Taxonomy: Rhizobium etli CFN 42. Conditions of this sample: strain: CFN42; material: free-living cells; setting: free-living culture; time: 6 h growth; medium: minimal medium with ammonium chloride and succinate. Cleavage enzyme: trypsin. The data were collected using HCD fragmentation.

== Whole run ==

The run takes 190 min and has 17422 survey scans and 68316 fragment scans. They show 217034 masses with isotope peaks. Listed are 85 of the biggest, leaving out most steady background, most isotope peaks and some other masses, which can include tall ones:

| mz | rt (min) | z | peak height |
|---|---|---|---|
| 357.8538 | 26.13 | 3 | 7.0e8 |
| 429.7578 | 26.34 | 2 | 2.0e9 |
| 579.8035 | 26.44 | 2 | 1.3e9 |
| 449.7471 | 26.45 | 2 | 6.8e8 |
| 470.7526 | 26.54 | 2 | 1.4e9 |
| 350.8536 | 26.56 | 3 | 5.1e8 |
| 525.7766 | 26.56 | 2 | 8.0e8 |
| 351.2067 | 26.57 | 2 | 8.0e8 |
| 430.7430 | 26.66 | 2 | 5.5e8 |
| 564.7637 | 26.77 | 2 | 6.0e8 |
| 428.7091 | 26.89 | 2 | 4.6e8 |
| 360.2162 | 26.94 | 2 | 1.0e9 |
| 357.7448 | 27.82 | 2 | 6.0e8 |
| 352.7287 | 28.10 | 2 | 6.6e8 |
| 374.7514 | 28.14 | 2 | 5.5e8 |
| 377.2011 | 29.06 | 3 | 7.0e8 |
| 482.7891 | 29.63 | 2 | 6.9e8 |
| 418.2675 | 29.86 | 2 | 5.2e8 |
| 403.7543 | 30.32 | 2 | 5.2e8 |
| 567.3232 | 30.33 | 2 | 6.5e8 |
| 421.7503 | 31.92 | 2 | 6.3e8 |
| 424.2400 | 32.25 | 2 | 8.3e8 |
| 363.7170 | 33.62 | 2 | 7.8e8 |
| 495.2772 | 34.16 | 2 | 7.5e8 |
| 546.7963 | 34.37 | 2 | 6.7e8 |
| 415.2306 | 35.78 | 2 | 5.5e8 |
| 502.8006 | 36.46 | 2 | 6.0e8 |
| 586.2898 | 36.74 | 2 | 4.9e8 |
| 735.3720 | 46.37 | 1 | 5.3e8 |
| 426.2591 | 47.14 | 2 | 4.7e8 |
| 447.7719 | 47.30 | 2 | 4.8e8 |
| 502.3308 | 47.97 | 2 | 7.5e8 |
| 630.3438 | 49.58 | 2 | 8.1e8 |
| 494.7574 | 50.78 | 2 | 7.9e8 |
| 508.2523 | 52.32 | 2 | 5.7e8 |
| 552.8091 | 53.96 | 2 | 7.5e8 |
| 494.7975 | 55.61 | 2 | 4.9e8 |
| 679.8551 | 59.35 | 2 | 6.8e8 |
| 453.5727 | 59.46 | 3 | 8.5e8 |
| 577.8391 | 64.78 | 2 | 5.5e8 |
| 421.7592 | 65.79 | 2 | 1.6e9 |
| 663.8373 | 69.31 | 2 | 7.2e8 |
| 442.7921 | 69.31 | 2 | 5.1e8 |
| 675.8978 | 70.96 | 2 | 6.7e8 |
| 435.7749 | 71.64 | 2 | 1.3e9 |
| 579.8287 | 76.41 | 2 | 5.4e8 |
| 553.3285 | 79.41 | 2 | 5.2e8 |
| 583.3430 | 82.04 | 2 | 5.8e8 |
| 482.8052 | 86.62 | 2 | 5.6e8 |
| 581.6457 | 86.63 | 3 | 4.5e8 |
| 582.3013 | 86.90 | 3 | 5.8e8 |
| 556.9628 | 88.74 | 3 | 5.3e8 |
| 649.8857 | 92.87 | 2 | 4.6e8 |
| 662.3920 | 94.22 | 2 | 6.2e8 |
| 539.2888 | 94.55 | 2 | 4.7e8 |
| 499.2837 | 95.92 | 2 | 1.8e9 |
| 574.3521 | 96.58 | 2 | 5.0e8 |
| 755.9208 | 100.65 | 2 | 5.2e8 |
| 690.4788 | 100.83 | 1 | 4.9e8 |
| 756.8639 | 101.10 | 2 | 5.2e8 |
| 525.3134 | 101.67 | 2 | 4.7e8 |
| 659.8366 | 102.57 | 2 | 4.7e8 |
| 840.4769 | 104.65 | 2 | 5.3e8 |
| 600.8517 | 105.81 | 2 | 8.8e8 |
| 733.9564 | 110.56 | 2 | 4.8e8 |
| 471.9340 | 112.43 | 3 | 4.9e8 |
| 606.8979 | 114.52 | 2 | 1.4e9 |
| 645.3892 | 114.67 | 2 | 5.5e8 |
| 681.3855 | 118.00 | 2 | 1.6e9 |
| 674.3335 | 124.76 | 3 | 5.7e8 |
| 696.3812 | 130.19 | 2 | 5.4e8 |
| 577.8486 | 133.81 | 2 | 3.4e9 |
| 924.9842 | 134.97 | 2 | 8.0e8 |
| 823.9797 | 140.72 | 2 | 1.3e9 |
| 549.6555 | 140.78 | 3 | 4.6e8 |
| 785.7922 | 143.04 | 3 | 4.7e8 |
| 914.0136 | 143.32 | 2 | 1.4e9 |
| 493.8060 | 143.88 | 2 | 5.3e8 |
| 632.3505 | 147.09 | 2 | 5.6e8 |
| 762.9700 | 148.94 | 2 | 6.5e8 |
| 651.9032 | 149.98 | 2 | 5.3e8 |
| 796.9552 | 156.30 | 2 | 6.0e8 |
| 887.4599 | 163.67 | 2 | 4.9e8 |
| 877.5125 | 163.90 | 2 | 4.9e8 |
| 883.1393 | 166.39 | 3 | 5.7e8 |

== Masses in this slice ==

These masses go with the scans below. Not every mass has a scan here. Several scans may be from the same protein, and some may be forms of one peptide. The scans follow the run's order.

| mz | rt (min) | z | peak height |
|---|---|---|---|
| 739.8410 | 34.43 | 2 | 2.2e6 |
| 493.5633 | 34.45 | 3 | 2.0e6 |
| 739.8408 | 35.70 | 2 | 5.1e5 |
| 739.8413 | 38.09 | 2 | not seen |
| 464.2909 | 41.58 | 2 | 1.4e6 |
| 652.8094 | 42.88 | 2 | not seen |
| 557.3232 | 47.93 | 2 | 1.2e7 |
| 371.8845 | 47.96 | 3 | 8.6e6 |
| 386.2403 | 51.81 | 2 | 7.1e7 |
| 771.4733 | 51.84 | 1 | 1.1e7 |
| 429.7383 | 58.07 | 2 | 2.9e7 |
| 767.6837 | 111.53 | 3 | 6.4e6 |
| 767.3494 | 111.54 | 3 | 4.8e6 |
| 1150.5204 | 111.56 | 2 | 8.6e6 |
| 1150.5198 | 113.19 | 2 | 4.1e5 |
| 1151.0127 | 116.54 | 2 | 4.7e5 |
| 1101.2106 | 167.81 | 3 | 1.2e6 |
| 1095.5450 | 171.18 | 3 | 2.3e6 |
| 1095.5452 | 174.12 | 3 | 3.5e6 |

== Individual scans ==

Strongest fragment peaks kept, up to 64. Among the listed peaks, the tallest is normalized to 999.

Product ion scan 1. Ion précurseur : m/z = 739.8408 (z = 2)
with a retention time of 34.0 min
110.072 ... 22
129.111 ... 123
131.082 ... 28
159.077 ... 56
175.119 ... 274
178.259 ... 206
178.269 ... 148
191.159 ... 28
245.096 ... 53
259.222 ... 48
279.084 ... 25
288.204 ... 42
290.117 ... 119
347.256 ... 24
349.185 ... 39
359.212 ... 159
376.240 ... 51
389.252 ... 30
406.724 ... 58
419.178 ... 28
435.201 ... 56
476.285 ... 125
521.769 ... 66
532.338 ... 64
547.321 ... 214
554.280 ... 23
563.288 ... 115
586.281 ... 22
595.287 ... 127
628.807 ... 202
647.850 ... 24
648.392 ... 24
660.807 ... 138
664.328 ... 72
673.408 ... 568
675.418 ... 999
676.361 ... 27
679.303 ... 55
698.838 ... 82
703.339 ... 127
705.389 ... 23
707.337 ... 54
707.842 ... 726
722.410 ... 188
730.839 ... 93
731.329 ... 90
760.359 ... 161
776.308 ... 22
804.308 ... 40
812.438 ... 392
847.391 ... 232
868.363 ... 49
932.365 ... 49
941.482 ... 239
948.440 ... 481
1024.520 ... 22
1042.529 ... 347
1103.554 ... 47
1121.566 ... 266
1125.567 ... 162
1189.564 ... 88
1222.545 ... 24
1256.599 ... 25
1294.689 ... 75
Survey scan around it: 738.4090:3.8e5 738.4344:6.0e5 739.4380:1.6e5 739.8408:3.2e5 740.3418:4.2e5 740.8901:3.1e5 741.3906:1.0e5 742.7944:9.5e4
Peak assignments: 175.119: y1, 288.204: y2, 389.252: y3, 476.285: y4, 547.321: y5, 812.438: y7, 406.724: y7^2+, 941.482: y8, 1042.529: y9, 521.769: y9^2+, 1189.564: y10, 595.287: y10^2+, 660.807: y11^2+, 159.077: b2, 290.117: b3, 804.308: b7, 932.365: b8, 1024.520: y9-18, 1125.567: y10-64, 563.288: y10-64^2+, 586.281: y10-18^2+, 628.807: y11-64^2+, 868.363: b8-64, 131.082: a2, 776.308: a7, 707.842: parent-64^2+, 730.839: parent-18^2+, 731.329: parent-17^2+, 110.072: H immonium
Putative peptide: SAMM[+15.9949]TEHQASTIR
Confidence: 99%
Protein: Conjugal transfer protein B (trbB, Q2K2R0)

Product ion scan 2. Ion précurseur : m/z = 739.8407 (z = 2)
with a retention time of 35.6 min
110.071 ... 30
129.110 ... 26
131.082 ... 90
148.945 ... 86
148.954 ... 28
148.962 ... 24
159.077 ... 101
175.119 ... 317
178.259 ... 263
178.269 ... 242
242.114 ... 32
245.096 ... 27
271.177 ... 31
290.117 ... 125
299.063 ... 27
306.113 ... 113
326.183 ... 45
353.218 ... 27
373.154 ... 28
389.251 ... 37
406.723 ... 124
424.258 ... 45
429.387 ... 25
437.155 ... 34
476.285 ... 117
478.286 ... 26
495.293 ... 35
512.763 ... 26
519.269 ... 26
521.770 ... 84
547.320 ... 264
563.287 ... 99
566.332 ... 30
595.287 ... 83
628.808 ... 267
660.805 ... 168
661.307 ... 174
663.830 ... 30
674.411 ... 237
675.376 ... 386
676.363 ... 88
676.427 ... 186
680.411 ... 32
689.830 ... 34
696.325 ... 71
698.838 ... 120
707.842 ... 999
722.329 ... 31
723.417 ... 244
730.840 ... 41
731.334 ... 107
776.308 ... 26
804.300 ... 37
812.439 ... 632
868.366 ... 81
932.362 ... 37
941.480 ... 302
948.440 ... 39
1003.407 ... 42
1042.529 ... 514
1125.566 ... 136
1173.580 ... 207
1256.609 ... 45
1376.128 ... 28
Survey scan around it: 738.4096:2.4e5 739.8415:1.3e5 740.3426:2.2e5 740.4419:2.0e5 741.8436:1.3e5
The same precursor as scan 1, but 2 min later. The peaks in common include that scan's y5, y7, y7^2+, y8, y9, y9^2+, y10^2+ and y11^2+.
Peak assignments: 175.119: y1, 389.251: y3, 476.285: y4, 547.320: y5, 675.376: y6, 812.439: y7, 406.723: y7^2+, 941.480: y8, 1042.529: y9, 521.770: y9^2+, 595.287: y10^2+, 660.805: y11^2+, 696.325: y12^2+, 159.077: b2, 290.117: b3, 437.155: b4, 804.300: b7, 932.362: b8, 1003.407: b9, 271.177: y2-17, 512.763: y9-18^2+, 1125.566: y10-64, 563.287: y10-64^2+, 1256.609: y11-64, 628.808: y11-64^2+, 373.154: b4-64, 868.366: b8-64, 131.082: a2, 776.308: a7, 707.842: parent-64^2+, 730.840: parent-18^2+, 731.334: parent-17^2+, 110.071: H immonium, 661.307: y11^2+ iso1
Putative peptide: SAMM[+15.9949]TEHQASTIR
Confidence: 70%
Close rivals: SAM[+15.9949]MTEHQASTIR [25%]
Too few site-determining ions to place the modification firmly.
Protein: Conjugal transfer protein B (trbB, Q2K2R0)

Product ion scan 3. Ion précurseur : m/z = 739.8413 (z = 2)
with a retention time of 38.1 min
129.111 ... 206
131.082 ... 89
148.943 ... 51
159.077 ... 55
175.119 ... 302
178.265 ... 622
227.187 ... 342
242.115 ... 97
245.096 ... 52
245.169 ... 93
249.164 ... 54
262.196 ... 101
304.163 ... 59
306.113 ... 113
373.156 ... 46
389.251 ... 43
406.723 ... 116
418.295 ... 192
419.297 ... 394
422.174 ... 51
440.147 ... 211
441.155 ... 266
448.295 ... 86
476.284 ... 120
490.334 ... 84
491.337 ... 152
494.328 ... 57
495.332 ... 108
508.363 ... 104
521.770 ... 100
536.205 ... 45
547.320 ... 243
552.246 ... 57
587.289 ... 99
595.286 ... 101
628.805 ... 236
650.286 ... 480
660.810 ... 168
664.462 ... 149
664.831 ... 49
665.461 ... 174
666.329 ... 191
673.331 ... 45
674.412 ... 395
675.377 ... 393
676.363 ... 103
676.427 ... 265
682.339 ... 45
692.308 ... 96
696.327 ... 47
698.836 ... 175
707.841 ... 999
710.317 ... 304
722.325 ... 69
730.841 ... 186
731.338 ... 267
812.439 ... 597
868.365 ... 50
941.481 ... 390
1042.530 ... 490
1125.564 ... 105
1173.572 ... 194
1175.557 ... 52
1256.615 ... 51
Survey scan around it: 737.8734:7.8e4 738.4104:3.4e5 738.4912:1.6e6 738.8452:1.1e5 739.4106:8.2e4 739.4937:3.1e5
Same precursor as scan 1, but 4 min later. A modification may sit on another residue here, which would move the fragments between the two sites. Recurring here: scan 1's y4, y5, y7, y7^2+, y8, y9, y9^2+ and y11^2+.
Peak assignments: 175.119: y1, 389.251: y3, 476.284: y4, 547.320: y5, 675.377: y6, 812.439: y7, 406.723: y7^2+, 941.481: y8, 1042.530: y9, 521.770: y9^2+, 1173.572: y10, 587.289: y10^2+, 660.810: y11^2+, 696.327: y12^2+, 159.077: b2, 306.113: b3, 1256.615: y11-64, 628.805: y11-64^2+, 242.115: b3-64, 373.156: b4-64, 868.365: b8-64, 131.082: a2, 707.841: parent-64^2+, 730.841: parent-18^2+, 731.338: parent-18^2+ iso1
Putative peptide: SAM[+15.9949]MTEHQASTIR
Confidence: 99%
Protein: Conjugal transfer protein B (trbB, Q2K2R0)

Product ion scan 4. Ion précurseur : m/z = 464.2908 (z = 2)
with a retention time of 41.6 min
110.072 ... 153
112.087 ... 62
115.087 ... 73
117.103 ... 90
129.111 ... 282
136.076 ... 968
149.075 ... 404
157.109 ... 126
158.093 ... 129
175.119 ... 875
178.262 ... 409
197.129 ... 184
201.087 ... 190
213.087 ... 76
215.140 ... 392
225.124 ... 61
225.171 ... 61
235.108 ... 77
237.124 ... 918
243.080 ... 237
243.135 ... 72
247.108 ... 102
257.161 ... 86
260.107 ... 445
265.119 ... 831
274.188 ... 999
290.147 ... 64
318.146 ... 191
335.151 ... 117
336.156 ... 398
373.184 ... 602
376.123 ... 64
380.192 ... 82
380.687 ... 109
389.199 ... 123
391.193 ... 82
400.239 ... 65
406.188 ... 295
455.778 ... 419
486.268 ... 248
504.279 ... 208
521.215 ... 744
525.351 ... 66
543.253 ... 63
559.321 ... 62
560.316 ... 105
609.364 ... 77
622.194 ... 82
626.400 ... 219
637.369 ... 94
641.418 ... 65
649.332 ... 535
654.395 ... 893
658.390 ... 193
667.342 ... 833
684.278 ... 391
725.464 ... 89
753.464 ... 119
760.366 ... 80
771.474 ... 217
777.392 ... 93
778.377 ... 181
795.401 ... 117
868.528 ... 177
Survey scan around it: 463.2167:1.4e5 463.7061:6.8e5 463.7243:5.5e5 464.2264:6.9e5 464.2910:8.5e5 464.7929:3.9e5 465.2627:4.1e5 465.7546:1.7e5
Peak assignments: 175.119: y1, 274.188: y2, 559.321: y5, 658.390: y6, 771.474: y7, 525.351: b5, 654.395: b6, 753.464: b7, 157.109: y1-18, 158.093: y1-17, 257.161: y2-17, 637.369: b6-17, 626.400: a6, 725.464: a7, 455.778: parent-17^2+, 112.087: R-17 immonium
Putative peptide: RIVVGEVR
Confidence: 99%
Protein: Conjugal transfer protein B (trbB, Q2K2R0)

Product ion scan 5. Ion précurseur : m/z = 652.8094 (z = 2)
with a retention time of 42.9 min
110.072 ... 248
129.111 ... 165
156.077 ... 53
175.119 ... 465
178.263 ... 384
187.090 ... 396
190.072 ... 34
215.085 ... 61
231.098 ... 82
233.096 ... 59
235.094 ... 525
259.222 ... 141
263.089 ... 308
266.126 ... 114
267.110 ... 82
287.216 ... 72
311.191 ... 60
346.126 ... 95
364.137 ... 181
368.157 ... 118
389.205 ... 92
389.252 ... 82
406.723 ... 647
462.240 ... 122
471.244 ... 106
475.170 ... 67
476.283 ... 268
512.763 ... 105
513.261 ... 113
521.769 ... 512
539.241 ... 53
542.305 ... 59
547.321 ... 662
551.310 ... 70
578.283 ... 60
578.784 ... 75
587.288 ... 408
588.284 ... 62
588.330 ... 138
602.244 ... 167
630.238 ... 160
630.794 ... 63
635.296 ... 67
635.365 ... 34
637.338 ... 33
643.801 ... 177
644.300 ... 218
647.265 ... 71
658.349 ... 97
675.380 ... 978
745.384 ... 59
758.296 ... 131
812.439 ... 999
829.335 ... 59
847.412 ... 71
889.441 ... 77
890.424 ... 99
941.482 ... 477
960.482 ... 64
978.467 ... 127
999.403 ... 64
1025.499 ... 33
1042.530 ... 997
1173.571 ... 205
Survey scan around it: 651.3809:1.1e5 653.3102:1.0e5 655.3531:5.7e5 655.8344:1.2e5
Relative to scan 1, this peptide measures about 174.06 Da lighter. The peaks in common include scan 1's y3, y4, y5, y7, y7^2+, y8, y9 and y9^2+. Moved by the same mass: that scan's b7 to 630.238 (b5 here), b8 to 758.296 (b6 here).
Peak assignments: 175.119: y1, 389.252: y3, 476.283: y4, 547.321: y5, 675.380: y6, 812.439: y7, 406.723: y7^2+, 941.482: y8, 471.244: y8^2+, 1042.530: y9, 521.769: y9^2+, 1173.571: y10, 587.288: y10^2+, 263.089: b2, 364.137: b3, 630.238: b5, 758.296: b6, 829.335: b7, 658.349: y6-17, 462.240: y8-18^2+, 1025.499: y9-17, 512.763: y9-18^2+, 578.283: y10-18^2+, 346.126: b3-18, 475.170: b4-18, 999.403: b9-18, 235.094: a2, 602.244: a5, 643.801: parent-18^2+, 644.300: parent-17^2+, 215.085: MT-18 internal, 231.098: TE internal, 233.096: MT internal, 266.126: HQ internal, 267.110: EH internal, 368.157: TEH internal, 110.072: H immonium, 513.261: y9-18^2+ iso1, 578.784: y10-18^2+ iso1
Putative peptide: MMTEHQASTIR
Confidence: 99%
Protein: Conjugal transfer protein B (trbB, Q2K2R0)

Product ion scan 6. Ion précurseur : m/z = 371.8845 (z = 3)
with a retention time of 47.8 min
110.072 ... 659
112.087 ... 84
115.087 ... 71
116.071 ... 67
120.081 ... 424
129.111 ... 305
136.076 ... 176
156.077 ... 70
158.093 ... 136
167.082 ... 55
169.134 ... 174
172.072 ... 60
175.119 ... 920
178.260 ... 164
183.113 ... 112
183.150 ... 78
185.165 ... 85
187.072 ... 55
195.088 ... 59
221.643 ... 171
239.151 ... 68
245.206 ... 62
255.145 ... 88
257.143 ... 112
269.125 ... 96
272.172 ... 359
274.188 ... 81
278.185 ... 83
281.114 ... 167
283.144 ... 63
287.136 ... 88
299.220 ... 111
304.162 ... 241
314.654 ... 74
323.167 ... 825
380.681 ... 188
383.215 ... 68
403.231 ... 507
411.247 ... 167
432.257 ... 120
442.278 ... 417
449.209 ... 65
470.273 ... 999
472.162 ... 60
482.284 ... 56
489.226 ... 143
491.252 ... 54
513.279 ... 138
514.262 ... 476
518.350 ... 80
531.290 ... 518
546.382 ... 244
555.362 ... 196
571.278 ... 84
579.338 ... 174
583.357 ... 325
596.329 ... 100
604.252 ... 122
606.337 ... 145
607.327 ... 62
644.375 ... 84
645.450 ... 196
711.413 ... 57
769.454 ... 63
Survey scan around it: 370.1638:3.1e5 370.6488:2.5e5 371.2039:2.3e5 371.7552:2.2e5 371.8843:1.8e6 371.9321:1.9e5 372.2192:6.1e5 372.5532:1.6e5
Peak assignments: 175.119: y1, 304.162: y2, 403.231: y3, 531.290: y4, 644.375: y5, 470.273: b4, 583.357: b5, 711.413: b6, 158.093: y1-17, 287.136: y2-17, 513.279: y4-18, 514.262: y4-17, 257.143: y4-18^2+, 239.151: b2-17, 442.278: a4, 555.362: a5, 112.087: R-17 immonium
Putative peptide: VRDVIQVER
Confidence: 99%
Protein: Conjugal transfer protein B (trbB, Q2K2R0)

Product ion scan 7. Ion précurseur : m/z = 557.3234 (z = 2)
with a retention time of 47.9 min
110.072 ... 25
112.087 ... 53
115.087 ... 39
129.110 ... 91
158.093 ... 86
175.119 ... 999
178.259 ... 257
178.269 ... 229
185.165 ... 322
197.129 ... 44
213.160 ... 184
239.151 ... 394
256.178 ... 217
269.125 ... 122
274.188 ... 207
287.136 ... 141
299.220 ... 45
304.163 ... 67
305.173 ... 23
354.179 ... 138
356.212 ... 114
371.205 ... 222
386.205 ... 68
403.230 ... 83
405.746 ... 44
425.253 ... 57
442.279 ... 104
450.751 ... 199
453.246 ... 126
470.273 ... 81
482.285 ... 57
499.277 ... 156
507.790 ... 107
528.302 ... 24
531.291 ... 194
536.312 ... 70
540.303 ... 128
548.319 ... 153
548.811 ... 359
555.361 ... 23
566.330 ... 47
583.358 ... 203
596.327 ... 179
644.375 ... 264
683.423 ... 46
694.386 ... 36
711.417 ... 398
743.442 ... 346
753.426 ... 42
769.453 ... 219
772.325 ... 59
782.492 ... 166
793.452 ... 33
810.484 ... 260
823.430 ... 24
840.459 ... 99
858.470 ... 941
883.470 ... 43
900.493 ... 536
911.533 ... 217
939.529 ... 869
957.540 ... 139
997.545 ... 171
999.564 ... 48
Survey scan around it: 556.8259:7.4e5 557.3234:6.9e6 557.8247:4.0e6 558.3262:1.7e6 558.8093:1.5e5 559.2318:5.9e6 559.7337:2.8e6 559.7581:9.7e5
The same neutral mass as scan 6, at another charge and at about the same time. Shared peaks include that scan's b4, b5, b6, y1, y2, y3, y4 and y5.
Peak assignments: 175.119: y1, 304.163: y2, 403.230: y3, 531.291: y4, 644.375: y5, 743.442: y6, 858.470: y7, 507.790: y8^2+, 256.178: b2, 371.205: b3, 470.273: b4, 583.358: b5, 711.417: b6, 356.212: b6^2+, 810.484: b7, 405.746: b7^2+, 939.529: b8, 158.093: y1-17, 287.136: y2-17, 386.205: y3-17, 840.459: y7-18, 997.545: y8-17, 499.277: y8-17^2+, 239.151: b2-17, 354.179: b3-17, 453.246: b4-17, 566.330: b5-17, 694.386: b6-17, 793.452: b7-17, 442.279: a4, 555.361: a5, 683.423: a6, 782.492: a7, 911.533: a8, 548.319: parent-18^2+, 548.811: parent-17^2+, 185.165: VI-28 internal, 213.160: VI internal, 112.087: R-17 immonium
Putative peptide: VRDVIQVER
Confidence: 99%
Protein: Conjugal transfer protein B (trbB, Q2K2R0)

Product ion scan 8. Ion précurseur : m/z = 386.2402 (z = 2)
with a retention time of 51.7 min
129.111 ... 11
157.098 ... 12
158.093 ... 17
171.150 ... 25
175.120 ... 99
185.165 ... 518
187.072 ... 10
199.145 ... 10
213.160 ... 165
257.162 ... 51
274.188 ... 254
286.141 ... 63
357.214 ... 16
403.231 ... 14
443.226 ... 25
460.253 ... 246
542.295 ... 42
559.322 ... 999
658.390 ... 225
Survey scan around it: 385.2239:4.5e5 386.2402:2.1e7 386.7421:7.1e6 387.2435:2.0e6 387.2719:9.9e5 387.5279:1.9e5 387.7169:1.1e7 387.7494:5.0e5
Compared with scan 4, the neutral mass is about 156.10 Da lighter. Shared peaks include scan 4's y1, y2, y5 and y6.
Peak assignments: 175.120: y1, 274.188: y2, 403.231: y3, 460.253: y4, 559.322: y5, 658.390: y6, 213.160: b2, 158.093: y1-17, 257.162: y2-17, 443.226: y4-17, 542.295: y5-17, 185.165: a2, 157.098: VG internal, 171.150: VV-28 internal, 187.072: GE internal, 199.145: VV internal, 286.141: VGE internal
Putative peptide: IVVGEVR
Confidence: 99%
Protein: Conjugal transfer protein B (trbB, Q2K2R0)

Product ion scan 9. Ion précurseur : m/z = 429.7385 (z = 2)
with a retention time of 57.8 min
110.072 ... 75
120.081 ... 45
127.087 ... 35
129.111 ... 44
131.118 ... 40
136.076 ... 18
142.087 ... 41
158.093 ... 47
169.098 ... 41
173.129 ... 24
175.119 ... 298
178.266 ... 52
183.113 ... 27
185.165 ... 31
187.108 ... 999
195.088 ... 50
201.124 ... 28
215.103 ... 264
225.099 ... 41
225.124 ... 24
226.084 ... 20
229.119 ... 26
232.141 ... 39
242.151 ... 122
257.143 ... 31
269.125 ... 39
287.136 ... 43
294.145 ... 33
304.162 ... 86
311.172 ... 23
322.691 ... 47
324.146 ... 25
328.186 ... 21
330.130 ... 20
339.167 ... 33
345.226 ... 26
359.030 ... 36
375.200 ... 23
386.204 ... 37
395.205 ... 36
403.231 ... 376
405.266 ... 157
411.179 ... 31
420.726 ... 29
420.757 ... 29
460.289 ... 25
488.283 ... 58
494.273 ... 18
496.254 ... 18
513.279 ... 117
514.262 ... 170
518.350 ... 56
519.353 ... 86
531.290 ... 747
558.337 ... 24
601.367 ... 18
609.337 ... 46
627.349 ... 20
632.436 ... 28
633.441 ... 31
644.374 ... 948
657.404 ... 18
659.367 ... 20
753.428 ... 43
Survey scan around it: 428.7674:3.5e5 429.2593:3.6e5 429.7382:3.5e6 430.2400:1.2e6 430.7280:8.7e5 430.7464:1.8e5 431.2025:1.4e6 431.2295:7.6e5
Compared with scan 6, the neutral mass is about 255.17 Da lighter. The peaks in common include scan 6's y1, y2, y3, y4 and y5. Moved by the same mass: that scan's b4 to 215.103 (b2 here), b5 to 328.186 (b3 here).
Peak assignments: 175.119: y1, 304.162: y2, 403.231: y3, 531.290: y4, 644.374: y5, 322.691: y5^2+, 215.103: b2, 328.186: b3, 158.093: y1-17, 287.136: y2-17, 386.204: y3-17, 513.279: y4-18, 514.262: y4-17, 257.143: y4-18^2+, 627.349: y5-17, 187.108: a2, 201.124: VE-28 internal, 229.119: VE internal, 242.151: IQ internal
Putative peptide: DVIQVER
Confidence: 85%
Protein: Conjugal transfer protein B (trbB, Q2K2R0)

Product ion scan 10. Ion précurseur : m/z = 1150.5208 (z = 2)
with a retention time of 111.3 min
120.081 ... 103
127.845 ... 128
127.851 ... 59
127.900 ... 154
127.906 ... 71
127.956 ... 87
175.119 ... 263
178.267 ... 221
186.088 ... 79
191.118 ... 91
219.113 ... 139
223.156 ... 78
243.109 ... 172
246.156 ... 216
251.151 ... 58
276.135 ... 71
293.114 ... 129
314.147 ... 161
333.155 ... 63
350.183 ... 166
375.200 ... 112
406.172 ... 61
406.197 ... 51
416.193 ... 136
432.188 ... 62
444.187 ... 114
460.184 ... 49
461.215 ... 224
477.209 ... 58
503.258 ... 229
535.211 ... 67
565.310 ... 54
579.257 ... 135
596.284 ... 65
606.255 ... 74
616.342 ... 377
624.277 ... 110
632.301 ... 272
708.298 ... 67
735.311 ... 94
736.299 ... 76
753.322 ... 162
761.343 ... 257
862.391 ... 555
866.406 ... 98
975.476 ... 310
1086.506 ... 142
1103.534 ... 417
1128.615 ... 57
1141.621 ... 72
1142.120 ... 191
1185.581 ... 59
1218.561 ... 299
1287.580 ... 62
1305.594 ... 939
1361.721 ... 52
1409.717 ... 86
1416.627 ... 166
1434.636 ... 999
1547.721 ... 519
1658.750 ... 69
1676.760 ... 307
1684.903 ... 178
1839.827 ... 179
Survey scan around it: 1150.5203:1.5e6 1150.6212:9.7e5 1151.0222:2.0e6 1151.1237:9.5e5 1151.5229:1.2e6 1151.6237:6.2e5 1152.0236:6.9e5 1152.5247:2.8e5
Peak assignments: 175.119: y1, 246.156: y2, 375.200: y3, 503.258: y4, 632.301: y5, 761.343: y6, 862.391: y7, 975.476: y8, 1103.534: y9, 1218.561: y10, 1305.594: y11, 1434.636: y12, 1547.721: y13, 1676.760: y14, 1839.827: y15, 219.113: b2, 276.135: b3, 333.155: b4, 461.215: b5, 624.277: b6, 753.322: b7, 866.406: b8, 1086.506: y9-17, 1287.580: y11-18, 1416.627: y12-18, 1658.750: y14-18, 444.187: b5-17, 735.311: b7-18, 736.299: b7-17, 191.118: a2, 596.284: a6, 186.088: GQ internal, 243.109: GGQ internal, 293.114: YE internal, 314.147: AGGQ internal, 406.172: GGQY internal, 406.197: YEI internal, 120.081: F immonium
Putative peptide: FAGGQYEIESDQLTEEQEAR
Confidence: 99%
Protein: Conjugal transfer protein B (trbB, Q2K2R0)

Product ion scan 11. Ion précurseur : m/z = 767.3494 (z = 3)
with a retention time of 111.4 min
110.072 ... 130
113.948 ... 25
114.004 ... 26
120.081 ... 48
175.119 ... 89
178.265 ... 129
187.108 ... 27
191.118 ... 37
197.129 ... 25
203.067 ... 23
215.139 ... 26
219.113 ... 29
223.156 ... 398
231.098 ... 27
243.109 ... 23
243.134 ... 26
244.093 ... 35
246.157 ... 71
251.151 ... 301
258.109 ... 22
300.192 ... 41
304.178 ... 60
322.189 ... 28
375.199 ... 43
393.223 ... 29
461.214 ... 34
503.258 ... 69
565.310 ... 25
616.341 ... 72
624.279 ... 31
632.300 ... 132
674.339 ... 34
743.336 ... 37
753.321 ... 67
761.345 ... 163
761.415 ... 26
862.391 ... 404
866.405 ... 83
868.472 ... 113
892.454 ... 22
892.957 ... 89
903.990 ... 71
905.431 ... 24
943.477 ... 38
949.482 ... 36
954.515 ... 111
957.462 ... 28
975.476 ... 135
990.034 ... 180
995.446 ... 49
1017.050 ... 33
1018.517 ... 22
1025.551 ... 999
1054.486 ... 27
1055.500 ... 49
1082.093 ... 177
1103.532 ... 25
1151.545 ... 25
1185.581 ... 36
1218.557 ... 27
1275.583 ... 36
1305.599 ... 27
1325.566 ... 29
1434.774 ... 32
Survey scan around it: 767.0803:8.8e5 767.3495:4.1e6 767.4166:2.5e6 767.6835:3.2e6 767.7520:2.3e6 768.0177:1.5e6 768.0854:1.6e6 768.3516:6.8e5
The same neutral mass as scan 10, at another charge and at about the same time. The peaks in common include scan 10's y4, y5, y6, y7, y8, y9, y10 and y11.
Peak assignments: 175.119: y1, 246.157: y2, 375.199: y3, 503.258: y4, 632.300: y5, 761.345: y6, 862.391: y7, 975.476: y8, 1103.532: y9, 1218.557: y10, 1305.599: y11, 219.113: b2, 461.214: b5, 624.279: b6, 753.321: b7, 866.405: b8, 995.446: b9, 1325.566: b12, 743.336: y6-18, 957.462: y8-18, 191.118: a2, 243.109: GGQ internal, 120.081: F immonium
Putative peptide: FAGGQYEIESDQLTEEQEAR
Confidence: 99%
Protein: Conjugal transfer protein B (trbB, Q2K2R0)

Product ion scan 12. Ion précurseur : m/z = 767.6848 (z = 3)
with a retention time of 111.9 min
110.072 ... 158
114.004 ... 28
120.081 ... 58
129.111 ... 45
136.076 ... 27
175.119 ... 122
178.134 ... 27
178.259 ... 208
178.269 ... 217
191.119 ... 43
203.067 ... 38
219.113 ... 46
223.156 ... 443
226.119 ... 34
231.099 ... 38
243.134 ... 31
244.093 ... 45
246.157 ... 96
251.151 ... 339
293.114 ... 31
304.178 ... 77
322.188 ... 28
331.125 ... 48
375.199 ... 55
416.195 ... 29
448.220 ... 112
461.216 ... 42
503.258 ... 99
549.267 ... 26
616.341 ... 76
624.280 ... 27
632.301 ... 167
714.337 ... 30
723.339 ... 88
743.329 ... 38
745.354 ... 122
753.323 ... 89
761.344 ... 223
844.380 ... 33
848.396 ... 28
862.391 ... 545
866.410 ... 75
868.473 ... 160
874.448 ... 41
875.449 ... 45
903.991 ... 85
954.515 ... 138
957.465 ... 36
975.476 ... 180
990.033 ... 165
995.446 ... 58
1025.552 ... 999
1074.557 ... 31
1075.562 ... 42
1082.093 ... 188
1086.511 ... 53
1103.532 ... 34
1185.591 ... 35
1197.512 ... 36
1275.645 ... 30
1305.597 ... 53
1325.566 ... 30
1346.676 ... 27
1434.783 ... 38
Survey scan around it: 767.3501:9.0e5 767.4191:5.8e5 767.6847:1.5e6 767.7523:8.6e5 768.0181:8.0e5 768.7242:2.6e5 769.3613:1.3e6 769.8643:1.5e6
Peak assignments: 175.119: y1, 246.157: y2, 375.199: y3, 503.258: y4, 632.301: y5, 761.344: y6, 862.391: y7, 975.476: y8, 1103.532: y9, 1305.597: y11, 219.113: b2, 461.216: b5, 624.280: b6, 753.323: b7, 866.410: b8, 995.446: b9, 1197.512: b11, 1325.566: b12, 743.329: y6-18, 844.380: y7-18, 957.465: y8-18, 1086.511: y9-17, 848.396: b8-18, 191.119: a2, 331.125: SDQ internal, 120.081: F immonium, 136.076: Y immonium
Putative peptide: FAGGQYEIESDQLTEEQEAR selected as M+1
Confidence: 99%
Protein: Conjugal transfer protein B (trbB, Q2K2R0)

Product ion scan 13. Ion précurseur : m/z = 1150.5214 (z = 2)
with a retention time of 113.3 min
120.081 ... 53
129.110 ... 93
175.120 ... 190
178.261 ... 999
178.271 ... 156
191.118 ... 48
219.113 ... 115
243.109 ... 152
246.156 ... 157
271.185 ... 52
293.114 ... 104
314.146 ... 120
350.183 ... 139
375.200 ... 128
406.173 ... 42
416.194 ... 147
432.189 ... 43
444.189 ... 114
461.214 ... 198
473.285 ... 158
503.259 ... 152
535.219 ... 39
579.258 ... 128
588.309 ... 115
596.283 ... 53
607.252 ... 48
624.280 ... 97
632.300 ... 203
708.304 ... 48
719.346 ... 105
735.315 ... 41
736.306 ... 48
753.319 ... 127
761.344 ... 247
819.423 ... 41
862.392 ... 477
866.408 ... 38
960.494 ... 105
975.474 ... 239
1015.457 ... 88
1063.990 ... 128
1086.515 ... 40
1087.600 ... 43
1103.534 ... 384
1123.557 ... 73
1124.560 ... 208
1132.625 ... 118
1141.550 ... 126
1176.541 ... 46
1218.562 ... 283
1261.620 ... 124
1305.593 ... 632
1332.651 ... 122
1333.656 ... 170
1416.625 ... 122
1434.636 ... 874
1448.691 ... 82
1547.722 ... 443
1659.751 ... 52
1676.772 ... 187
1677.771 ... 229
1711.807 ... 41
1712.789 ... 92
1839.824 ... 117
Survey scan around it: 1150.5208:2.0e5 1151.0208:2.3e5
Same precursor as scan 10, but 2 min later. Recurring here: that scan's y8, y9, y10, y11, y12, y13, y14 and y15.
Peak assignments: 175.120: y1, 246.156: y2, 375.200: y3, 503.259: y4, 632.300: y5, 761.344: y6, 862.392: y7, 975.474: y8, 1103.534: y9, 1218.562: y10, 1305.593: y11, 1434.636: y12, 1547.722: y13, 1676.772: y14, 1839.824: y15, 219.113: b2, 461.214: b5, 624.280: b6, 753.319: b7, 866.408: b8, 1086.515: y9-17, 1416.625: y12-18, 1659.751: y14-17, 444.189: b5-17, 607.252: b6-17, 735.315: b7-18, 191.118: a2, 596.283: a6, 243.109: GGQ internal, 293.114: YE internal, 314.146: AGGQ internal, 406.173: GGQY internal, 120.081: F immonium, 1677.771: y14 iso1
Putative peptide: FAGGQYEIESDQLTEEQEAR
Confidence: 99%
Protein: Conjugal transfer protein B (trbB, Q2K2R0)

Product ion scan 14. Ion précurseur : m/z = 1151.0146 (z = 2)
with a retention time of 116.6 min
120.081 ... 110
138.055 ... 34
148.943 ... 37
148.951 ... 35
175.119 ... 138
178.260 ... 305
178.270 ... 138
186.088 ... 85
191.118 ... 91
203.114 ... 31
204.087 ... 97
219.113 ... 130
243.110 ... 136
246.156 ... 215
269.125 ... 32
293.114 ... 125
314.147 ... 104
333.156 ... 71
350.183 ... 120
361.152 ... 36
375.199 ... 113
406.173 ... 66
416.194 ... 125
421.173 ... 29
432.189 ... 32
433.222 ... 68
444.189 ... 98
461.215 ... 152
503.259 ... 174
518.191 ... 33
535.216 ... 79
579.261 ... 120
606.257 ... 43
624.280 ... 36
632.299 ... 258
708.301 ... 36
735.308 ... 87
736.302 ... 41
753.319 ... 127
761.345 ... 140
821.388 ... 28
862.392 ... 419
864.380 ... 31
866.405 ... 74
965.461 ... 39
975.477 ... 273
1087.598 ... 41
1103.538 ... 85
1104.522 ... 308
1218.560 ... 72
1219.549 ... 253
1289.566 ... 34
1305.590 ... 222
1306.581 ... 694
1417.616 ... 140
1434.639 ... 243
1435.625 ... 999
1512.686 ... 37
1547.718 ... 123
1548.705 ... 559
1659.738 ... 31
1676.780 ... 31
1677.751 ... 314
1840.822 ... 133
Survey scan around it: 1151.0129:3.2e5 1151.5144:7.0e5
Compared with scan 13, the neutral mass is about 0.99 Da heavier. Shared peaks include that scan's y1, y2, y3, y4, y5, y6, y7 and y8. Shifted by that mass: that scan's y9 to 1104.522, y10 to 1219.549, y11 to 1306.581, y12 to 1435.625, y13 to 1548.705.
Peak assignments: 175.119: y1, 246.156: y2, 375.199: y3, 503.259: y4, 632.299: y5, 761.345: y6, 862.392: y7, 975.477: y8, 1104.522: y9, 1219.549: y10, 1306.581: y11, 1435.625: y12, 1548.705: y13, 1677.751: y14, 1840.822: y15, 219.113: b2, 333.156: b4, 461.215: b5, 624.280: b6, 753.319: b7, 866.405: b8, 1417.616: y12-18, 1659.738: y14-18, 444.189: b5-17, 735.308: b7-18, 736.302: b7-17, 191.118: a2, 433.222: a5, 186.088: GQ internal, 243.110: GGQ internal, 293.114: YE internal, 314.147: AGGQ internal, 406.173: GGQY internal, 421.173: QYE internal, 120.081: F immonium
Putative peptide: FAGGQYEIESDQ[+0.9840]LTEEQEAR
Confidence: 95%
Protein: Conjugal transfer protein B (trbB, Q2K2R0)

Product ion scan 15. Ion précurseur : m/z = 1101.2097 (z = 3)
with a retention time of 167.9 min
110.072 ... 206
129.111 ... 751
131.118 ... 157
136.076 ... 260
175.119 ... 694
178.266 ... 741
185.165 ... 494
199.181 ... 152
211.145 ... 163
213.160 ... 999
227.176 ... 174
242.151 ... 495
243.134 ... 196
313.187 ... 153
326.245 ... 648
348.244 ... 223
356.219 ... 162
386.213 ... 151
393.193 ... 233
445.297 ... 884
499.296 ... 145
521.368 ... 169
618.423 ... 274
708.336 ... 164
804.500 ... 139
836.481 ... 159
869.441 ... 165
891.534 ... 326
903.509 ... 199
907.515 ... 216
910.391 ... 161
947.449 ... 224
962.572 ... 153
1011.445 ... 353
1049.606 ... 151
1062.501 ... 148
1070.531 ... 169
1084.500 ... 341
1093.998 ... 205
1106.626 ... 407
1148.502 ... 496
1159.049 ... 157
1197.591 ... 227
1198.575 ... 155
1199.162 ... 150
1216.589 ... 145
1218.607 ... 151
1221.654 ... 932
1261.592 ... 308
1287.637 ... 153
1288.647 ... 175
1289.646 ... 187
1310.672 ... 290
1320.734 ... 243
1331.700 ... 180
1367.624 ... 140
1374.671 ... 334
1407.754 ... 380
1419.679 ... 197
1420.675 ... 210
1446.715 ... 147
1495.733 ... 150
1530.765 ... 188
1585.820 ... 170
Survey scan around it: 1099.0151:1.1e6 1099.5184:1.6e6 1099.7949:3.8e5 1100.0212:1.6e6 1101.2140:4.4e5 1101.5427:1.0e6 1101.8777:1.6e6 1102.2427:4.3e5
Peak assignments: 175.119: y1, 393.193: y3, 708.336: y6, 910.391: y8, 1011.445: y9, 1148.502: y10, 1261.592: y11, 1374.671: y12, 1159.049: y21^2+, 213.160: b2, 326.245: b3, 947.449: y9-64, 1084.500: y10-64, 1197.591: y11-64, 1310.672: y12-64, 1093.998: y20-17^2+, 185.165: a2, 356.219: ILE internal, 110.072: H immonium
Putative peptide: LVILEDTAEIQC[+57.0215]AADNAVLLHTSDTVDM[+15.9949]AR selected as M+1
Confidence: 90%
Protein: Conjugal transfer protein B (trbB, Q2K2R0)

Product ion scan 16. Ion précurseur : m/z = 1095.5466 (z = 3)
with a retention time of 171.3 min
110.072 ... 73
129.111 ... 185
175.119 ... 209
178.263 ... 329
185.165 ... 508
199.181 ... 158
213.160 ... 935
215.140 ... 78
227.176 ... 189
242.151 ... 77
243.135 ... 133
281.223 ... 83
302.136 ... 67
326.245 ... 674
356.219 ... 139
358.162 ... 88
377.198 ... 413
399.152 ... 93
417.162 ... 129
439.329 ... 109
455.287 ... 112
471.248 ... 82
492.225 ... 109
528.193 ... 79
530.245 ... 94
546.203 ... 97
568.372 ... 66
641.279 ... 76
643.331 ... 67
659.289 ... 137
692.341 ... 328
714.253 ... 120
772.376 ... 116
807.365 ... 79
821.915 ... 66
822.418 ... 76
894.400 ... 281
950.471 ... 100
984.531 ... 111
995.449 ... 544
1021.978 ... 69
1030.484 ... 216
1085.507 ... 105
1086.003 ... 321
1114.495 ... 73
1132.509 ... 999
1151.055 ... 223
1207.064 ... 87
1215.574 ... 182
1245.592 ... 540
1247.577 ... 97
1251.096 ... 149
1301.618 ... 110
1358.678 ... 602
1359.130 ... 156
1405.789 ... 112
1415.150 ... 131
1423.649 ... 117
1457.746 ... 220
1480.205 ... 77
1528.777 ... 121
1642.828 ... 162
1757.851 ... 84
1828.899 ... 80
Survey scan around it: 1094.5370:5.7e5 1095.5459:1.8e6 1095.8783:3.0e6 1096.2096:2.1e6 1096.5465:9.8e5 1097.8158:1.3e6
Peak assignments: 175.119: y1, 377.198: y3, 492.225: y4, 692.341: y6, 807.365: y7, 894.400: y8, 995.449: y9, 1132.509: y10, 1245.592: y11, 1358.678: y12, 1457.746: y13, 1528.777: y14, 821.915: y15^2+, 1757.851: y16, 1828.899: y17, 950.471: y18^2+, 1030.484: y19^2+, 1151.055: y21^2+, 1215.574: y22^2+, 1251.096: y23^2+, 1301.618: y24^2+, 1359.130: y25^2+, 1423.649: y26^2+, 1480.205: y27^2+, 213.160: b2, 326.245: b3, 439.329: b4, 568.372: b5, 984.531: b9, 1114.495: y10-18, 1021.978: y19-17^2+, 1085.507: y20-18^2+, 1086.003: y20-17^2+, 1207.064: y22-17^2+, 1415.150: y26-17^2+, 185.165: a2, 199.181: IL-28 internal, 215.140: LE-28 internal, 227.176: IL internal, 242.151: IQ internal, 243.135: LE internal, 302.136: TAE internal, 356.219: ILE internal, 358.162: LED internal, 417.162: EDTA internal, 455.287: VILE internal, 471.248: ILED internal, 110.072: H immonium, 822.418: y15^2+ iso1
Putative peptide: LVILEDTAEIQC[+57.0215]AADNAVLLHTSDTVDMAR
Confidence: 99%
Protein: Conjugal transfer protein B (trbB, Q2K2R0)

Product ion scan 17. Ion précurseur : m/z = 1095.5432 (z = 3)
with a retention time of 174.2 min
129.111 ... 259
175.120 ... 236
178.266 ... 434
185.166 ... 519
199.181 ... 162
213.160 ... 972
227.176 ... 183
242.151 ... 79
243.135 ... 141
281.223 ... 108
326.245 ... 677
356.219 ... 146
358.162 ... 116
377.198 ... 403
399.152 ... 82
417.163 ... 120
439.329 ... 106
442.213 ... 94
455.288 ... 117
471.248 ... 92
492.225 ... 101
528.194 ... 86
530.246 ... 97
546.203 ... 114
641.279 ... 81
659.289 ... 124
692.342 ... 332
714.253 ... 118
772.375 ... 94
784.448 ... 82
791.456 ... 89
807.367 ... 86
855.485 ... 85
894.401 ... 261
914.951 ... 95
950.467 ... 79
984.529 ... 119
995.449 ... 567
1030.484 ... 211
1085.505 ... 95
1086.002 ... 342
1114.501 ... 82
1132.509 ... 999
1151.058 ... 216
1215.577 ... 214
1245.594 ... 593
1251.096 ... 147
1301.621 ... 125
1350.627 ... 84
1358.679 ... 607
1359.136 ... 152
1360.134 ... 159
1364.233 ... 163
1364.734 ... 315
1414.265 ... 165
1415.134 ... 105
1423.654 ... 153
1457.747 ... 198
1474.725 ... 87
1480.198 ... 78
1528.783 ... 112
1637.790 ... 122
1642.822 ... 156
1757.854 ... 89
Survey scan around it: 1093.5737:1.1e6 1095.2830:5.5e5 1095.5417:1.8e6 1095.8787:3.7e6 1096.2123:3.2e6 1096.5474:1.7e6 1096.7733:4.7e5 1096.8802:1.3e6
The same precursor as scan 16, but 3 min later. Shared peaks include scan 16's y19^2+, y21^2+, y22^2+, y23^2+, y24^2+, y25^2+, y26^2+ and y27^2+.
Peak assignments: 175.120: y1, 377.198: y3, 492.225: y4, 692.342: y6, 807.367: y7, 894.401: y8, 995.449: y9, 1132.509: y10, 1245.594: y11, 1358.679: y12, 1457.747: y13, 1528.783: y14, 1757.854: y16, 914.951: y17^2+, 950.467: y18^2+, 1030.484: y19^2+, 1151.058: y21^2+, 1215.577: y22^2+, 1251.096: y23^2+, 1301.621: y24^2+, 1359.136: y25^2+, 1423.654: y26^2+, 1480.198: y27^2+, 213.160: b2, 326.245: b3, 439.329: b4, 784.448: b7, 855.485: b8, 984.529: b9, 1114.501: y10-18, 1085.505: y20-18^2+, 1086.002: y20-17^2+, 1350.627: y25-17^2+, 1415.134: y26-17^2+, 185.166: a2, 1642.822: parent^2+, 199.181: IL-28 internal, 227.176: IL internal, 242.151: IQ internal, 243.135: LE internal, 356.219: ILE internal, 358.162: LED internal, 417.163: EDTA internal, 455.288: VILE internal, 471.248: ILED internal
Putative peptide: LVILEDTAEIQC[+57.0215]AADNAVLLHTSDTVDMAR
Confidence: 99%
Protein: Conjugal transfer protein B (trbB, Q2K2R0)

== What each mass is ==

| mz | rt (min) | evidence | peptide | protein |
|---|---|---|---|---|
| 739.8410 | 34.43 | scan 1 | SAMM[+15.9949]TEHQASTIR | trbB |
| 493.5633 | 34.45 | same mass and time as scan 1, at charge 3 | SAMM[+15.9949]TEHQASTIR | trbB |
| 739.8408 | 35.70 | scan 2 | SAMM[+15.9949]TEHQASTIR (site uncertain) | trbB |
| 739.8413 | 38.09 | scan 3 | SAM[+15.9949]MTEHQASTIR | trbB |
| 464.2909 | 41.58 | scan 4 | RIVVGEVR | trbB |
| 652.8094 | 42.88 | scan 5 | MMTEHQASTIR | trbB |
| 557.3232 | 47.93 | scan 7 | VRDVIQVER | trbB |
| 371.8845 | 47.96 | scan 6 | VRDVIQVER | trbB |
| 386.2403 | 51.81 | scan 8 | IVVGEVR | trbB |
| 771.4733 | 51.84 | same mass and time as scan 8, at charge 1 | IVVGEVR | trbB |
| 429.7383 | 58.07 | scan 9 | DVIQVER | trbB |
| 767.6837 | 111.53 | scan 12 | FAGGQYEIESDQLTEEQEAR selected as M+1 | trbB |
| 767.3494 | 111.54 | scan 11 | FAGGQYEIESDQLTEEQEAR | trbB |
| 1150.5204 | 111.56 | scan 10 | FAGGQYEIESDQLTEEQEAR | trbB |
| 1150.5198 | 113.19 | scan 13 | FAGGQYEIESDQLTEEQEAR | trbB |
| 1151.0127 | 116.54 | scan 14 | FAGGQYEIESDQ[+0.9840]LTEEQEAR | trbB |
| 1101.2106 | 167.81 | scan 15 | LVILEDTAEIQC[+57.0215]AADNAVLLHTSDTVDM[+15.9949]AR selected as M+1 | trbB |
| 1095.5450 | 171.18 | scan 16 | LVILEDTAEIQC[+57.0215]AADNAVLLHTSDTVDMAR | trbB |
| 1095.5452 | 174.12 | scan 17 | LVILEDTAEIQC[+57.0215]AADNAVLLHTSDTVDMAR | trbB |

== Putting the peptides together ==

- Scans 1, 2, 3, 4, 5, 6, 7, 8, 9, 10, 11, 12, 13, 14, 15, 16 and 17: 8 peptides of Conjugal transfer protein B (trbB, Q2K2R0). These scans cover residues 126-138, 177-206, 218-225 and 294-322 of its 325 residues.